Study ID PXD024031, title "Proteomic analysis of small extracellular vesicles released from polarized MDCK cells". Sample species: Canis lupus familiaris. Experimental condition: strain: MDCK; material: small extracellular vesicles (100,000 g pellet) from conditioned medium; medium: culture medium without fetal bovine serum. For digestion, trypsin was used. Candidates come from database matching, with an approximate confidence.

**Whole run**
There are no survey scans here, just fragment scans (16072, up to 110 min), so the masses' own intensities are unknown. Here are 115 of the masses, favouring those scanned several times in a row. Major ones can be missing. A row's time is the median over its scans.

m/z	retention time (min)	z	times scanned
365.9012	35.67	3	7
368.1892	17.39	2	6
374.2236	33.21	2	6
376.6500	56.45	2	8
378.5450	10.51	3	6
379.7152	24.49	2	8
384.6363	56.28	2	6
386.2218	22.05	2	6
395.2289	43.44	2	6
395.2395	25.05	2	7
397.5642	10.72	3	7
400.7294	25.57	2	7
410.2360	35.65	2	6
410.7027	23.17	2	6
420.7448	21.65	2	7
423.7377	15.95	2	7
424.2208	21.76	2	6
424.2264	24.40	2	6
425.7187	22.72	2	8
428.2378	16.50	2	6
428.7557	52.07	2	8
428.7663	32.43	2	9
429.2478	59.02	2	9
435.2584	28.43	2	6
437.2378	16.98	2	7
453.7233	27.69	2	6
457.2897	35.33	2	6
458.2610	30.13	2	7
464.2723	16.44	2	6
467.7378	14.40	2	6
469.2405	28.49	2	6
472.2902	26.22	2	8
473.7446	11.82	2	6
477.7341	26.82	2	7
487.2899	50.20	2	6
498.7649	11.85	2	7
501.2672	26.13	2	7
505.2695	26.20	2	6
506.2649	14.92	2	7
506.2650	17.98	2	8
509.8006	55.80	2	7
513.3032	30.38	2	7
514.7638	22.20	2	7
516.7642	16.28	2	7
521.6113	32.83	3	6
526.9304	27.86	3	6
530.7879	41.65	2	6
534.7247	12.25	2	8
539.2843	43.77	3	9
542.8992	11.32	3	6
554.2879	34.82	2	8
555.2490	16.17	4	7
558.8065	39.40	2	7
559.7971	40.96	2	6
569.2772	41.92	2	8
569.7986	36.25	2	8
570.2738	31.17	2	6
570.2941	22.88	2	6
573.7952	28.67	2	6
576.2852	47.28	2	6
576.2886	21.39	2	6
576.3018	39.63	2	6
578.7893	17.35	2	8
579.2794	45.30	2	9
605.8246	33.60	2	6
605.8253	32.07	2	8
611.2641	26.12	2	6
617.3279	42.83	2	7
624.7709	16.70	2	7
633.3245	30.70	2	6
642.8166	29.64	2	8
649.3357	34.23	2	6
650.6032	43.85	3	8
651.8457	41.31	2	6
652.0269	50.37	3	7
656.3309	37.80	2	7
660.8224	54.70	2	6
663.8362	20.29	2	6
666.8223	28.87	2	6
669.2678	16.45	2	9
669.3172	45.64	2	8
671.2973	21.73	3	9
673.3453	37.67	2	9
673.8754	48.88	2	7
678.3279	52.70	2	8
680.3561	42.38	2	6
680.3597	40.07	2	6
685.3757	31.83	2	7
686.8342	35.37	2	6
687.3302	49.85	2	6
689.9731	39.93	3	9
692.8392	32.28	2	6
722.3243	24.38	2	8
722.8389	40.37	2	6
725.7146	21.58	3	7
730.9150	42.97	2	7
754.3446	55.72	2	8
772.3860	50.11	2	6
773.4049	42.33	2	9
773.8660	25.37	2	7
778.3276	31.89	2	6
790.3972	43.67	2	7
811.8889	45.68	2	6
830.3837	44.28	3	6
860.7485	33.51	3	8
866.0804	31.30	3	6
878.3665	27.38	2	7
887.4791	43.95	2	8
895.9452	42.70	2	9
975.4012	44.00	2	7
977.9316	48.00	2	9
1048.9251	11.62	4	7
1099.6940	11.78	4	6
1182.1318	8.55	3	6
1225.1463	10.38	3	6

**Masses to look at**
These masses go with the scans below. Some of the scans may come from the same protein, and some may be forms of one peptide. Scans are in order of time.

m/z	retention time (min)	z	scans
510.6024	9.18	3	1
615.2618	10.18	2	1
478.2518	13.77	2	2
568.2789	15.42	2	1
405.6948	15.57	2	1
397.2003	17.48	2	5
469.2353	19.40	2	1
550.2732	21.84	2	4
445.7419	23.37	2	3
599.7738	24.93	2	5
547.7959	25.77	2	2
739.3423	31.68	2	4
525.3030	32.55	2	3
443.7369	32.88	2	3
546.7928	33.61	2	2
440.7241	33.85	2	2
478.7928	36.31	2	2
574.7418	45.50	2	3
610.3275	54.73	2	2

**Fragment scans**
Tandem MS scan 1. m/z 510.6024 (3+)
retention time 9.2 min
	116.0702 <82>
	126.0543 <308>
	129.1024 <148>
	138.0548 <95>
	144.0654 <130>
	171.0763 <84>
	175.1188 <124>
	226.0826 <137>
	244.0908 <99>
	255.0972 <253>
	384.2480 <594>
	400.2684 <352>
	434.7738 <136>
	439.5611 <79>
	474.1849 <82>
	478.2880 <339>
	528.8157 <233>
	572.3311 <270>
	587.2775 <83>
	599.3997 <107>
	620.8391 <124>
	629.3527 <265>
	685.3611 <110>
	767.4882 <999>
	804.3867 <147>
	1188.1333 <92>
Fragment assignments: 175.1188 y1 +R | 400.2684 y3 +PK | 599.3997 y5 +AK | 767.4882 y7 +PA | 384.2480 y7^2+ | 434.7738 y8^2+ +T | 478.2880 y9^2+ +S | 528.8157 y10^2+ +T | 572.3311 y11^2+ +S | 629.3527 y12^2+ +N | 144.0654 b1 +[Acetyl]-T | 474.1849 b4 +ENS | 620.8391 y12-NH3^2+ | 685.3611 y13-NH3^2+ | 255.0972 b2-H2O | 116.0702 a1
Best match: [Acetyl]-TENSTSTPAAKPKR
Confidence: high, 99%

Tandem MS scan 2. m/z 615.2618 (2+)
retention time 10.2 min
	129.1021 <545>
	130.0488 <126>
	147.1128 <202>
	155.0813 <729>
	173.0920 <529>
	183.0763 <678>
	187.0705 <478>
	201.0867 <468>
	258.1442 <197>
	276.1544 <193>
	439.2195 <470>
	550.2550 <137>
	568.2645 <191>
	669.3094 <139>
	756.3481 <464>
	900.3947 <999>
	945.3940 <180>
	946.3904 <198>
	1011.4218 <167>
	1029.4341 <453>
Fragment assignments: 147.1128 y1 +K | 276.1544 y2 +E | 439.2195 y3 +Y | 568.2645 y4 +E | 669.3094 y5 +T | 756.3481 y6 +S | 900.3947 y8 +GS | 1029.4341 y9 +E | 201.0867 b2 +EA | 129.1021 y1-H2O | 258.1442 y2-H2O | 550.2550 y4-H2O | 1011.4218 y9-H2O | 183.0763 b2-H2O | 173.0920 a2 | 187.0705 internal EG
Best match: EAEGSSTEYEK
Confidence: high, 99%

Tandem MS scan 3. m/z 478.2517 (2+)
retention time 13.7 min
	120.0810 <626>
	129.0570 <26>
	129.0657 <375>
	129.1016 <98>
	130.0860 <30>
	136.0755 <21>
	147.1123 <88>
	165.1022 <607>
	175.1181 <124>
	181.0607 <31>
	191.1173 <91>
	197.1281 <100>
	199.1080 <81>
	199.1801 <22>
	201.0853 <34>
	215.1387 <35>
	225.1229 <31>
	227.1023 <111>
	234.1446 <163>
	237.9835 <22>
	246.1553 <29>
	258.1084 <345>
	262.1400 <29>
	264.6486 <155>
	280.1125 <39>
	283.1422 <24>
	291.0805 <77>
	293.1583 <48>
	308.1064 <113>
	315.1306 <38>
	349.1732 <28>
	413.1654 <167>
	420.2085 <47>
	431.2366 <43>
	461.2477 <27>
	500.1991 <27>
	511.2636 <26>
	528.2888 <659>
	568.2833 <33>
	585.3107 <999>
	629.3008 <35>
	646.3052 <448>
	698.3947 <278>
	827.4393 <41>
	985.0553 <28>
Fragment assignments: 175.1181 y1 +R | 246.1553 y2 +A | 431.2366 y4 +GQ | 528.2888 y5 +P | 264.6486 y5^2+ | 585.3107 y6 +G | 293.1583 y6^2+ | 698.3947 y7 +L | 827.4393 y8 +E | 129.0657 b2 +GA | 258.1084 b3 +E | 511.2636 y5-NH3 | 568.2833 y6-NH3 | 201.0853 internal AE | 283.1422 internal PGQ
Best match: GAELGPGQAR
Confidence: high, 99%

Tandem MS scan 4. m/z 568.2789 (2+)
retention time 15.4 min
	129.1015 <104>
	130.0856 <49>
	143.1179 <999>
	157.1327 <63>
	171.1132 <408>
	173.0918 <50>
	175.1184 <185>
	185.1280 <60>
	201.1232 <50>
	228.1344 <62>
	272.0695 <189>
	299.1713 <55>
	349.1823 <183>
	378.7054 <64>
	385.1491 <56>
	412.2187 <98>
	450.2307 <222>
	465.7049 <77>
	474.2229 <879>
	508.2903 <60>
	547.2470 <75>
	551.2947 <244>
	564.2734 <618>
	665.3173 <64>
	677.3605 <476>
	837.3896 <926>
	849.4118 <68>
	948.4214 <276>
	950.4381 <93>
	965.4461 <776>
Fragment assignments: 175.1184 y1 +R | 349.1823 y3 +SS | 450.2307 y4 +T | 564.2734 y5 +N | 677.3605 y6 +L | 837.3896 y7 +C[Carbamidomethyl] | 965.4461 y8 +Q | 171.1132 b2 +AV | 299.1713 b3 +Q | 547.2470 y5-NH3 | 948.4214 y8-NH3 | 474.2229 y8-H2O^2+ | 143.1179 a2 | 228.1344 internal VQ
Best match: AVQC[Carbamidomethyl]LNTSSR
Confidence: high, 99%

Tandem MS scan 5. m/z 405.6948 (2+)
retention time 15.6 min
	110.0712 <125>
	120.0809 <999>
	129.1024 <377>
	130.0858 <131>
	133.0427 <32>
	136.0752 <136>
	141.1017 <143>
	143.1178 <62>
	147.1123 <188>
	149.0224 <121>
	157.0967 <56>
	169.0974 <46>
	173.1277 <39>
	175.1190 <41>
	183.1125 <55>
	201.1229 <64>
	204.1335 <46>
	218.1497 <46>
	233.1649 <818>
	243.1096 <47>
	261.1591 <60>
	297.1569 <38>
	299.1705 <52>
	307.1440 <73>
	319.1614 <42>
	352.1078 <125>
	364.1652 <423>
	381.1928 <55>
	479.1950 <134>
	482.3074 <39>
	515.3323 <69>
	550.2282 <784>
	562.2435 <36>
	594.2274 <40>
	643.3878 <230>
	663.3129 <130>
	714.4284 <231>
Fragment assignments: 147.1123 y1 +K | 307.1440 y2 +C[Carbamidomethyl] | 364.1652 y3 +G | 479.1950 y4 +D | 550.2282 y5 +A | 663.3129 y6 +I | 261.1591 b2 +FI | 129.1024 y1-H2O | 130.0858 y1-NH3 | 233.1649 a2 | 120.0809 imm F | 133.0427 imm C(cam)
Best match: FIADGC[Carbamidomethyl]K
Confidence: high, 99%

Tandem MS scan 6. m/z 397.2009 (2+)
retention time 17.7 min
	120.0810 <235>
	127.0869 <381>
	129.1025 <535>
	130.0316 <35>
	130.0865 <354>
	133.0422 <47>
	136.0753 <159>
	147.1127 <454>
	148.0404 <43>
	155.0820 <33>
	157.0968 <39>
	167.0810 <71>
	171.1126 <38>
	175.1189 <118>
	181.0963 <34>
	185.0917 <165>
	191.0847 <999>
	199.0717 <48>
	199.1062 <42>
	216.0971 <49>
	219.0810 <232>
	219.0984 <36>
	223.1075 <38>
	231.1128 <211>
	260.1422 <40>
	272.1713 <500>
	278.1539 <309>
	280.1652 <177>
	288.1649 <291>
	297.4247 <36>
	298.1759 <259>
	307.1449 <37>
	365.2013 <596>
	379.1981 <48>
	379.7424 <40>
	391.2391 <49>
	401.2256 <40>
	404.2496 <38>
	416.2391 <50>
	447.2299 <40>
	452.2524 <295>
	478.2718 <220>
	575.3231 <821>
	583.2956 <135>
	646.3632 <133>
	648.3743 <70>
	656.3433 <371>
Fragment assignments: 147.1127 y1 +K | 278.1539 y2 +M | 391.2391 y3 +I | 478.2718 y4 +S | 575.3231 y5 +P | 288.1649 y5^2+ | 646.3632 y6 +A | 219.0810 b2 +M[Oxidation]A | 129.1025 y1-H2O | 130.0865 y1-NH3 | 260.1422 y2-H2O | 155.0820 b2-CH4SO | 452.2524 b5-CH4SO | 583.2956 b6-CH4SO | 191.0847 a2 | 365.2013 p-CH4SO^2+ | 157.0968 internal PS-CO | 167.0810 internal PS-H2O | 185.0917 internal PS | 280.1652 internal PSI-H2O | 298.1759 internal PSI
Best match: M[Oxidation]APSIMK
Confidence: high, 99%

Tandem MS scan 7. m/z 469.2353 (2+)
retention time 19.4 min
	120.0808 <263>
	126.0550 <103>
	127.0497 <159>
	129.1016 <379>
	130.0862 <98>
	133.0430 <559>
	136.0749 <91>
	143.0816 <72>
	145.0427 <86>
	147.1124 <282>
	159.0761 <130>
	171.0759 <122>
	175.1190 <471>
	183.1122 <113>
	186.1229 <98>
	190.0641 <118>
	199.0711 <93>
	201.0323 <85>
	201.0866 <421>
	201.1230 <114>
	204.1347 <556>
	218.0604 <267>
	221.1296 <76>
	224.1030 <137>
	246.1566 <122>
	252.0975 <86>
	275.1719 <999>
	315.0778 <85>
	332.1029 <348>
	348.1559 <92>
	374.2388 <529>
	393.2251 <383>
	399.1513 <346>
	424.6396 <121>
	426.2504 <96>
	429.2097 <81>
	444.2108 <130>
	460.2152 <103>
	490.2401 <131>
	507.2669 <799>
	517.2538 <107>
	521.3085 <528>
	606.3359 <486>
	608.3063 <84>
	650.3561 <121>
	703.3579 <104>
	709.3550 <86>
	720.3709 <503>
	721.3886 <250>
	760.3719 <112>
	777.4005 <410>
Fragment assignments: 147.1124 y1 +K | 204.1347 y2 +G | 275.1719 y3 +A | 374.2388 y4 +V | 521.3085 y5 +F | 650.3561 y6 +E | 721.3886 y7 +A | 129.1016 y1-H2O | 130.0862 y1-NH3 | 186.1229 y2-H2O | 199.0711 b2-H2O | 399.1513 b4-H2O | 348.1559 internal AEF | 120.0808 imm F
Best match: ESAEFVAGK
Confidence: high, 99%
Probable second peptide in the scan: C[Carbamidomethyl]GNVNFAR, 2+, precursor 469.22. Ions: 175.1190 y1 | 218.0604 b2 | 246.1566 y2 | 332.1029 b3 | 393.2251 y3 | 507.2669 y4 | 606.3359 y5 | 777.4005 y7

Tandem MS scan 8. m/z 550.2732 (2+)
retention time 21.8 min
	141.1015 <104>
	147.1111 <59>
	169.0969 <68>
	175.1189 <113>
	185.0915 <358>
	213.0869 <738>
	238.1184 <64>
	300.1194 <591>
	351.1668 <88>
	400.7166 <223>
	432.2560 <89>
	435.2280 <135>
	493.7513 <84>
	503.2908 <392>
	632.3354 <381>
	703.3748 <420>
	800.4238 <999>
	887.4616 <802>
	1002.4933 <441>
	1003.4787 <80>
Fragment assignments: 175.1189 y1 +R | 800.4238 y8 | 400.7166 y8^2+ | 887.4616 y9 +S | 213.0869 b2 +DP | 300.1194 b3 +S | 435.2280 y9-H2O^2+ | 185.0915 a2
Best match: DPSGSVGLDPR
Confidence: very low, 30%

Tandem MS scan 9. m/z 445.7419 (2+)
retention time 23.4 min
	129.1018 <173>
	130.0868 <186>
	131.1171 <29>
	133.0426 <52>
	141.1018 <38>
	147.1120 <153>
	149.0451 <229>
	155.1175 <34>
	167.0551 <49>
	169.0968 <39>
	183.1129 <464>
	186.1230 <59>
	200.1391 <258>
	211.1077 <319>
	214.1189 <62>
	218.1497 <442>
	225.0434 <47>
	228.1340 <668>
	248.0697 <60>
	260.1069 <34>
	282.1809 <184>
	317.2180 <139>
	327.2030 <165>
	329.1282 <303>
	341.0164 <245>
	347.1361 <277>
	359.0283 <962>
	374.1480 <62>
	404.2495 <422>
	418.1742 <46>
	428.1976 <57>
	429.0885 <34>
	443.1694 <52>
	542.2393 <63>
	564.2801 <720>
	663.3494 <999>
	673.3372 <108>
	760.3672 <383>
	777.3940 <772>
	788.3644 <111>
Fragment assignments: 147.1120 y1 +K | 218.1497 y2 +A | 317.2180 y3 +V | 404.2495 y4 +S | 564.2801 y5 +C[Carbamidomethyl] | 663.3494 y6 +V | 777.3940 y7 +N | 228.1340 b2 +LN | 327.2030 b3 +V | 673.3372 b6 +C[Carbamidomethyl]SV | 129.1018 y1-H2O | 130.0868 y1-NH3 | 760.3672 y7-NH3 | 211.1077 b2-NH3 | 200.1391 a2 | 186.1230 internal NV-CO | 214.1189 internal NV | 248.0697 internal C[Carbamidomethyl]S | 260.1069 internal VC[Carbamidomethyl] | 329.1282 internal VC[Carbamidomethyl]S-H2O | 347.1361 internal VC[Carbamidomethyl]S | 374.1480 internal NVC[Carbamidomethyl] | 418.1742 internal C[Carbamidomethyl]SVA | 133.0426 imm C(cam)
Best match: LNVC[Carbamidomethyl]SVAK
Confidence: high, 99%

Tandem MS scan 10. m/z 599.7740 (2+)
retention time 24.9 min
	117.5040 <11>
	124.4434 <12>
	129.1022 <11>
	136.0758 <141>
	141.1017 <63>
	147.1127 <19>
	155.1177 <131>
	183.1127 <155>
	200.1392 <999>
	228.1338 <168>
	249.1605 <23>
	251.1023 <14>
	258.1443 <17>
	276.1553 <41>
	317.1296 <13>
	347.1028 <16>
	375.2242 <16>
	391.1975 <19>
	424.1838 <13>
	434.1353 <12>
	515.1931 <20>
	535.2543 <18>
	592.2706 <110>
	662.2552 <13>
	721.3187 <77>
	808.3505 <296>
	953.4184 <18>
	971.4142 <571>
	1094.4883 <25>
Fragment assignments: 147.1127 y1 +K | 276.1553 y2 +E | 375.2242 y3 +V | 535.2543 y4 +C[Carbamidomethyl] | 592.2706 y5 +G | 721.3187 y6 +E | 808.3505 y7 +S | 971.4142 y8 +Y | 228.1338 b2 +NI | 391.1975 b3 +Y | 129.1022 y1-H2O | 258.1443 y2-H2O | 200.1392 a2 | 251.1023 internal YS | 317.1296 internal GC[Carbamidomethyl]V | 347.1028 internal EGC[Carbamidomethyl] | 434.1353 internal SEGC[Carbamidomethyl] | 136.0758 imm Y
Best match: NIYSEGC[Carbamidomethyl]VEK
Confidence: high, 99%

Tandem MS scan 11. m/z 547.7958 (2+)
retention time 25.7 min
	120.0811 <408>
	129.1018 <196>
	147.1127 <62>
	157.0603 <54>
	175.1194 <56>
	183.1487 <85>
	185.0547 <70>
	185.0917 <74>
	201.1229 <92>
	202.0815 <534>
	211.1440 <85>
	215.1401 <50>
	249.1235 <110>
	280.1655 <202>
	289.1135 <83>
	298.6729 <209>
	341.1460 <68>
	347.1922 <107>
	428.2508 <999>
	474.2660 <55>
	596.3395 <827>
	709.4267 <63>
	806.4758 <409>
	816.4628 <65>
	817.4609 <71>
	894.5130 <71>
Fragment assignments: 147.1127 y1 +K | 428.2508 y4 +PPS | 596.3395 y6 +PA | 298.6729 y6^2+ | 709.4267 y7 +L | 806.4758 y8 +P | 202.0815 b2 +SN | 289.1135 b3 +S | 129.1018 y1-H2O | 185.0547 b2-NH3 | 183.1487 internal PL-CO | 185.0917 internal SP | 211.1440 internal PL
Best match: SNSPLPAPPSK
Confidence: high, 99%

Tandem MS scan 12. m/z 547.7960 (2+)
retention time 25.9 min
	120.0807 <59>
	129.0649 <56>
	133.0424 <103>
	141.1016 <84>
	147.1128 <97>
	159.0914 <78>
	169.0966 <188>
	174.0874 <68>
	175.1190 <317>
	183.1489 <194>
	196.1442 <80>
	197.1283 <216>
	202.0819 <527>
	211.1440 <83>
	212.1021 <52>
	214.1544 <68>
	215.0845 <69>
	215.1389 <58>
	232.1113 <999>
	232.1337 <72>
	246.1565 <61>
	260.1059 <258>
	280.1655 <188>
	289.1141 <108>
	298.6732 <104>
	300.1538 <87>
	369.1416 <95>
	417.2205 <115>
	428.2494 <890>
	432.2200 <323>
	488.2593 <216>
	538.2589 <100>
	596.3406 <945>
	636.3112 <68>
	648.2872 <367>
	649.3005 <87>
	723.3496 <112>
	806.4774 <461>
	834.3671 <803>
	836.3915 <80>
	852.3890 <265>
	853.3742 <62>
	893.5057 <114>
Same precursor as scan 11 and at about the same time. Shared peaks include scan 11's b2, b3, y1, y4, y6, y6^2+ and y8.
Fragment assignments: 147.1128 y1 +K | 428.2494 y4 +PPS | 596.3406 y6 +PA | 298.6732 y6^2+ | 806.4774 y8 +PL | 893.5057 y9 +S | 202.0819 b2 +SN | 289.1141 b3 +S | 369.1416 b4-NH3 | 174.0874 a2
Best match: SNSPLPAPPSK
Confidence: high, 99%
Probable second peptide in the scan: C[Carbamidomethyl]VWC[Carbamidomethyl]AGQGR, 2+, precursor 547.24. Ions: 175.1190 y1 | 260.1059 b2 | 417.2205 y4 | 488.2593 y5 | 648.2872 y6 | 834.3671 y7

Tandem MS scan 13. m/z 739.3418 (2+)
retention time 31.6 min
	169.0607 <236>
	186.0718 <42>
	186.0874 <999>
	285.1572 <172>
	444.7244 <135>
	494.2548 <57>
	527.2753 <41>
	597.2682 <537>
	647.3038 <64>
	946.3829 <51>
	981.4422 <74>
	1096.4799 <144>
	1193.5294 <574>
Fragment assignments: 981.4422 y8 | 1096.4799 y9 +D | 1193.5294 y10 +P | 597.2682 y10^2+ | 186.0874 b2 +GQ | 285.1572 b3 +V | 169.0607 b2-NH3
Best match: GQVPDSC[Carbamidomethyl]C[Carbamidomethyl]INVTK
Confidence: fairly high, 90%

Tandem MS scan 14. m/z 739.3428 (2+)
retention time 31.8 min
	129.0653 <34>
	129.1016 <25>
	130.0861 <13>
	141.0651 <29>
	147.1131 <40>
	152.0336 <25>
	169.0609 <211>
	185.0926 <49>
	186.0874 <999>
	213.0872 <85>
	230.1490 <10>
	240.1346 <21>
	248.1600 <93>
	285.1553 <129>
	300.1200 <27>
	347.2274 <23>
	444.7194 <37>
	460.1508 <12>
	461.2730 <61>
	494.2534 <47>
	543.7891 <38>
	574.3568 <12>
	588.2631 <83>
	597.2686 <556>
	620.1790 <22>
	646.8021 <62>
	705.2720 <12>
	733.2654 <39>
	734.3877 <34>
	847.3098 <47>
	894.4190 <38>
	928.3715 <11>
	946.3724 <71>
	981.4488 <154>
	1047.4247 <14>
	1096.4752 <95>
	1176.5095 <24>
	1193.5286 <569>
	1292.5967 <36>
The same precursor as scan 13 and at about the same time. The peaks in common include scan 13's b2, b3, y8, y9, y10 and y10^2+.
Fragment assignments: 147.1131 y1 +K | 248.1600 y2 +T | 347.2274 y3 +V | 461.2730 y4 +N | 574.3568 y5 +I | 734.3877 y6 +C[Carbamidomethyl] | 894.4190 y7 +C[Carbamidomethyl] | 981.4488 y8 +S | 1096.4752 y9 +D | 1193.5286 y10 +P | 597.2686 y10^2+ | 1292.5967 y11 +V | 646.8021 y11^2+ | 186.0874 b2 +GQ | 285.1553 b3 +V | 129.1016 y1-H2O | 130.0861 y1-NH3 | 230.1490 y2-H2O | 1176.5095 y10-NH3 | 588.2631 y10-H2O^2+ | 169.0609 b2-NH3 | 185.0926 internal PD-CO | 213.0872 internal PD | 300.1200 internal PDS | 460.1508 internal PDSC[Carbamidomethyl] | 620.1790 internal PDSC[Carbamidomethyl]C[Carbamidomethyl] | 733.2654 internal PDSC[Carbamidomethyl]C[Carbamidomethyl]I
Best match: GQVPDSC[Carbamidomethyl]C[Carbamidomethyl]INVTK
Confidence: high, 99%

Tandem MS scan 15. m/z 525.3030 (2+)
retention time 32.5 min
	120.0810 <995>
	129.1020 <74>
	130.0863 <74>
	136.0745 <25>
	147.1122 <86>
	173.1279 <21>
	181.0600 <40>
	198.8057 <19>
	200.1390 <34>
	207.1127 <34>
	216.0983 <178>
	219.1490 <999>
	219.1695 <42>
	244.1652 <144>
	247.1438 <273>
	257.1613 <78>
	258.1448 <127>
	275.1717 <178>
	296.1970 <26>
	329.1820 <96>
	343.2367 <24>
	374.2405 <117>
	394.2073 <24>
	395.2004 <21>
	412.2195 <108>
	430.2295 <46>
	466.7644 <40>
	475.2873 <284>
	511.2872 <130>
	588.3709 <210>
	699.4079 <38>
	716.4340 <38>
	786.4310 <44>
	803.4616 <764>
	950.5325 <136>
Fragment assignments: 147.1122 y1 +K | 275.1717 y2 +Q | 374.2405 y3 +V | 475.2873 y4 +T | 588.3709 y5 +I | 716.4340 y6 +Q | 803.4616 y7 +S | 950.5325 y8 +F | 247.1438 b2 +VF | 129.1020 y1-H2O | 130.0863 y1-NH3 | 257.1613 y2-H2O | 258.1448 y2-NH3 | 699.4079 y6-NH3 | 786.4310 y7-NH3 | 466.7644 y8-H2O^2+ | 219.1490 a2 | 216.0983 internal SQ | 329.1820 internal SQI | 430.2295 internal SQIT | 120.0810 imm F
Best match: VFSQITVQK
Confidence: high, 99%

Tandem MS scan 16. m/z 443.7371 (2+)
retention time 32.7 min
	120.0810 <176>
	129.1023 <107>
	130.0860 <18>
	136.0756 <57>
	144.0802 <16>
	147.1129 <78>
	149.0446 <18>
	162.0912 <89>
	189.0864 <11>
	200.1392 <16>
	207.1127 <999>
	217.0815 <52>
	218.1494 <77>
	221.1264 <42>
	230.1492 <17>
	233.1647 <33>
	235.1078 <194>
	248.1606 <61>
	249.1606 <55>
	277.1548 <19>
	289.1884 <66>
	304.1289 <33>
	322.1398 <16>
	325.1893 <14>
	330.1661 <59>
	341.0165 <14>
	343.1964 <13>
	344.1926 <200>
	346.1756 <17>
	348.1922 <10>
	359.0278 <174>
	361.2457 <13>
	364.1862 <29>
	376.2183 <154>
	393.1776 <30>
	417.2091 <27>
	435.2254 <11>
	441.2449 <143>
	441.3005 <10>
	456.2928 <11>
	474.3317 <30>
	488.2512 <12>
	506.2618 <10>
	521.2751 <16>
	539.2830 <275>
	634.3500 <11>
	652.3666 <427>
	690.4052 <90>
Fragment assignments: 147.1129 y1 +K | 218.1494 y2 +A | 289.1884 y3 +A | 376.2183 y4 +S | 539.2830 y5 +Y | 652.3666 y6 +L | 235.1078 b2 +SF | 348.1922 b3 +L | 129.1023 y1-H2O | 130.0860 y1-NH3 | 200.1392 y2-H2O | 521.2751 y5-H2O | 634.3500 y6-H2O | 207.1127 a2 | 435.2254 p-NH3^2+ | 249.1606 internal LY-CO | 277.1548 internal LY | 304.1289 internal YSA-H2O | 322.1398 internal YSA | 346.1756 internal LYS-H2O | 364.1862 internal LYS | 393.1776 internal YSAA | 120.0810 imm F | 136.0756 imm Y
Best match: SFLYSAAK
Confidence: high, 99%

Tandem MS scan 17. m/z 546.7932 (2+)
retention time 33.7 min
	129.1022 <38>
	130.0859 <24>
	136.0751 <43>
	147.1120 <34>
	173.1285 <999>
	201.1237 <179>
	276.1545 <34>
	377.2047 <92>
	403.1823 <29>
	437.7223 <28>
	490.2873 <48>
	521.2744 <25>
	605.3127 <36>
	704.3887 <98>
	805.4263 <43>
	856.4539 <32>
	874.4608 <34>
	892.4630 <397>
Fragment assignments: 147.1120 y1 +K | 276.1545 y2 +E | 377.2047 y3 +T | 490.2873 y4 +L | 605.3127 y5 +D | 704.3887 y6 +V | 805.4263 y7 +T | 892.4630 y8 +S | 201.1237 b2 +SI | 129.1022 y1-H2O | 130.0859 y1-NH3 | 874.4608 y8-H2O | 437.7223 y8-H2O^2+ | 173.1285 a2 | 403.1823 internal STVD
Best match: SISTVDLTEK
Confidence: high, 99%

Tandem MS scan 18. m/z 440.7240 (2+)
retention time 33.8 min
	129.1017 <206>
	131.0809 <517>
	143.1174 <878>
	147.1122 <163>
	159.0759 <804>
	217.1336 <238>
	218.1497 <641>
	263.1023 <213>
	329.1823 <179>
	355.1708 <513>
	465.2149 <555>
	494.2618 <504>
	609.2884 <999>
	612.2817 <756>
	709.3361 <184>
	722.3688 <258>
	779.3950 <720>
Fragment assignments: 147.1122 y1 +K | 218.1497 y2 +A | 494.2618 y4 +FE | 609.2884 y5 +D | 722.3688 y6 +L | 779.3950 y7 +G | 159.0759 b2 +TG | 129.1017 y1-H2O | 329.1823 y3-H2O | 131.0809 a2 | 263.1023 internal DF
Best match: TGLDFEAK
Confidence: high, 99%

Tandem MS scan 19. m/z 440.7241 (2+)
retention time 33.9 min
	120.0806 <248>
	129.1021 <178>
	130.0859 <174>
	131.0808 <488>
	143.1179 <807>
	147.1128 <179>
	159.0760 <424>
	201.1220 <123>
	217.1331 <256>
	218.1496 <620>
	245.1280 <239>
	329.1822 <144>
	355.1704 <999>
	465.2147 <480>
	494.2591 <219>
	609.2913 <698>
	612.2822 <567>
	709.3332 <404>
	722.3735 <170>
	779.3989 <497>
Same precursor as scan 18 and at about the same time. Recurring here: scan 18's b2, y1, y2, y4, y5, y6 and y7.
Fragment assignments: 147.1128 y1 +K | 218.1496 y2 +A | 494.2591 y4 +FE | 609.2913 y5 +D | 722.3735 y6 +L | 779.3989 y7 +G | 159.0760 b2 +TG | 129.1021 y1-H2O | 130.0859 y1-NH3 | 201.1220 y2-NH3 | 329.1822 y3-H2O | 131.0808 a2 | 120.0806 imm F
Best match: TGLDFEAK
Confidence: high, 99%

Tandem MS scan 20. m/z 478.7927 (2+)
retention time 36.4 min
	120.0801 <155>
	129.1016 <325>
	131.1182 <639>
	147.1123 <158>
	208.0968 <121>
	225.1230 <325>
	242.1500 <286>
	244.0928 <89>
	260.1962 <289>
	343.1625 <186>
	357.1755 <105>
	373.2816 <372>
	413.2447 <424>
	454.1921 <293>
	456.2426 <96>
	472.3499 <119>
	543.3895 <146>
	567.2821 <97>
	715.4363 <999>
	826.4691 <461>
Fragment assignments: 147.1123 y1 +K | 260.1962 y2 +L | 373.2816 y3 +L | 472.3499 y4 +V | 543.3895 y5 +A | 715.4363 y7 +GD | 242.1500 b2 +LQ | 129.1016 y1-H2O | 826.4691 y8-NH3 | 413.2447 y8-H2O^2+ | 225.1230 b2-NH3 | 567.2821 b6-NH3 | 244.0928 internal GDA | 343.1625 internal GDAV
Best match: LQGDAVLLK
Confidence: high, 99%

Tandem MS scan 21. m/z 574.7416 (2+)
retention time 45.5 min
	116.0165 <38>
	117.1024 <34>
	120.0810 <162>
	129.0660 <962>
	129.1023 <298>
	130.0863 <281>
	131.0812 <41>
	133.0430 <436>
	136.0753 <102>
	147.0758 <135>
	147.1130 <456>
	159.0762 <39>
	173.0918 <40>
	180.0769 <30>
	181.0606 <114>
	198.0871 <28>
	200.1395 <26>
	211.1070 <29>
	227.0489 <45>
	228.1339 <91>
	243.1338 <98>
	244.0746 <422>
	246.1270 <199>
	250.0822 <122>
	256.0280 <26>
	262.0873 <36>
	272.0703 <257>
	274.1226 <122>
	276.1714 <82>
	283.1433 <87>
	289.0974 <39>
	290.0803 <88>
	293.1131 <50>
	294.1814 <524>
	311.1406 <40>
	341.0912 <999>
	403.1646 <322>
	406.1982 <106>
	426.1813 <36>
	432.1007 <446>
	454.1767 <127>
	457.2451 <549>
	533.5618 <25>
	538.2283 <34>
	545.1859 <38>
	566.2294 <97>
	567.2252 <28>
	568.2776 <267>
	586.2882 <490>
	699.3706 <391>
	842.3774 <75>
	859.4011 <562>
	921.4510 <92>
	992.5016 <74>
Fragment assignments: 147.1130 y1 +K | 294.1814 y2 +F | 457.2451 y3 +Y | 586.2882 y4 +E | 699.3706 y5 +L | 859.4011 y6 +C[Carbamidomethyl] | 290.0803 b2 +EC[Carbamidomethyl] | 129.1023 y1-H2O | 130.0863 y1-NH3 | 276.1714 y2-H2O | 568.2776 y4-H2O | 842.3774 y6-NH3 | 272.0703 b2-H2O | 432.1007 b3-H2O | 545.1859 b4-H2O | 262.0873 a2 | 566.2294 p-NH3^2+ | 243.1338 internal LE | 246.1270 internal C[Carbamidomethyl]L-CO | 274.1226 internal C[Carbamidomethyl]L | 283.1433 internal YF-CO | 293.1131 internal EY | 311.1406 internal YF | 403.1646 internal C[Carbamidomethyl]LE | 406.1982 internal LEY | 120.0810 imm F | 133.0430 imm C(cam) | 136.0753 imm Y
Best match: EC[Carbamidomethyl]C[Carbamidomethyl]LEYFK
Confidence: high, 99%

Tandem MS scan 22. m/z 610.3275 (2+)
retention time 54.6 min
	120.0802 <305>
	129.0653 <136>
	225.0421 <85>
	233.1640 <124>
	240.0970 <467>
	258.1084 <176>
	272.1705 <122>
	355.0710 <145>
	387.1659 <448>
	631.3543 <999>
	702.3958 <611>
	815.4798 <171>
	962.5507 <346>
Fragment assignments: 272.1705 y2 +PR | 631.3543 y5 +PYV | 702.3958 y6 +A | 815.4798 y7 +I | 962.5507 y8 +F | 258.1084 b2 +EQ | 240.0970 b2-H2O | 387.1659 b3-H2O | 120.0802 imm F
Best match: EQFIAPYVPR
Confidence: high, 99%

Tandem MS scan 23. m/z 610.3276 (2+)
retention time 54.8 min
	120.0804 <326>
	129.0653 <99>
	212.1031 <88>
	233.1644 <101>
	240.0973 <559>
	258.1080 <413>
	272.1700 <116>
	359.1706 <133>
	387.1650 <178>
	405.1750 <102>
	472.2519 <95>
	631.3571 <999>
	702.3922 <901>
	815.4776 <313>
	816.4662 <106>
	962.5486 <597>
The same precursor as scan 22 and at about the same time. The peaks in common include that scan's b2, y2, y5, y6, y7 and y8.
Fragment assignments: 272.1700 y2 +PR | 631.3571 y5 +PYV | 702.3922 y6 +A | 815.4776 y7 +I | 962.5486 y8 +F | 258.1080 b2 +EQ | 405.1750 b3 +F | 240.0973 b2-H2O | 387.1650 b3-H2O | 120.0804 imm F
Best match: EQFIAPYVPR
Confidence: high, 99%

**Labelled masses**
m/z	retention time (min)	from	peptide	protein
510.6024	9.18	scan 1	[Acetyl]-TENSTSTPAAKPKR	H1-0
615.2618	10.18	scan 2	EAEGSSTEYEK	NASP
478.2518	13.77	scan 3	GAELGPGQAR	CDH3
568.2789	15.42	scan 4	AVQC[Carbamidomethyl]LNTSSR	ALDH4A1
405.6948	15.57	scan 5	FIADGC[Carbamidomethyl]K	BAIAP2L1
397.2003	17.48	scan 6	M[Oxidation]APSIMK	PDZ domain-containing protein (A0A8C0N9C7)
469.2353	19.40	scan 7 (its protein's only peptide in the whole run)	ESAEFVAGK	Queuosine 5'-phosphate N-glycosylase/hydrolase (A0A8C0RCJ3) (rests on one peptide)
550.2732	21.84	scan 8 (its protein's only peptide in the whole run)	DPSGSVGLDPR (only a guess)	CACNA1A, if the peptide is right (rests on one peptide)
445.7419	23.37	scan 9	LNVC[Carbamidomethyl]SVAK	STC1
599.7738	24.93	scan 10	NIYSEGC[Carbamidomethyl]VEK	CD63
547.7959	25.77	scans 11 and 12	SNSPLPAPPSK	SRSF6
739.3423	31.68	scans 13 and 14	GQVPDSC[Carbamidomethyl]C[Carbamidomethyl]INVTK	CD63
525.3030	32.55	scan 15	VFSQITVQK	Epidermal growth factor receptor kinase substrate 8 (A0A8C0RTH9)
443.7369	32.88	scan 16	SFLYSAAK	STC1
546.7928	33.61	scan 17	SISTVDLTEK	BAIAP2L1
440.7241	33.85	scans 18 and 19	TGLDFEAK	CDH3
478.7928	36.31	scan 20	LQGDAVLLK	IGSF8
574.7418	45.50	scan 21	EC[Carbamidomethyl]C[Carbamidomethyl]LEYFK	CCL17
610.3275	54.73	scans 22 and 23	EQFIAPYVPR	Epidermal growth factor receptor kinase substrate 8 (A0A8C0RTH9)

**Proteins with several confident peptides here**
- Scans 3, 18 and 19: 2 peptides of Cadherin 3 (CDH3, A0A8I3NT32). These scans cover residues 251-260 and 597-604 of its 1032 residues.
- Scans 5 and 17: 2 peptides of BAR/IMD domain-containing adapter protein 2-like 1 (BAIAP2L1, A0A8I3NLZ0). These scans cover residues 177-183 and 406-415 of its 604 residues.
- Scans 9 and 16: 2 peptides of Stanniocalcin-1 (STC1, A0A8C0TED7). These scans cover residues 76-83 and 132-139 of its 247 residues.
- Scans 10, 13 and 14: 2 peptides of CD63 antigen (CD63, A0A8C0RX07). These scans cover residues 485-497 and 507-516 of its 560 residues.
- Scans 15, 22 and 23: 2 peptides of Epidermal growth factor receptor kinase substrate 8 (A0A8C0RTH9). These scans cover residues 544-553 and 913-921 of its 962 residues.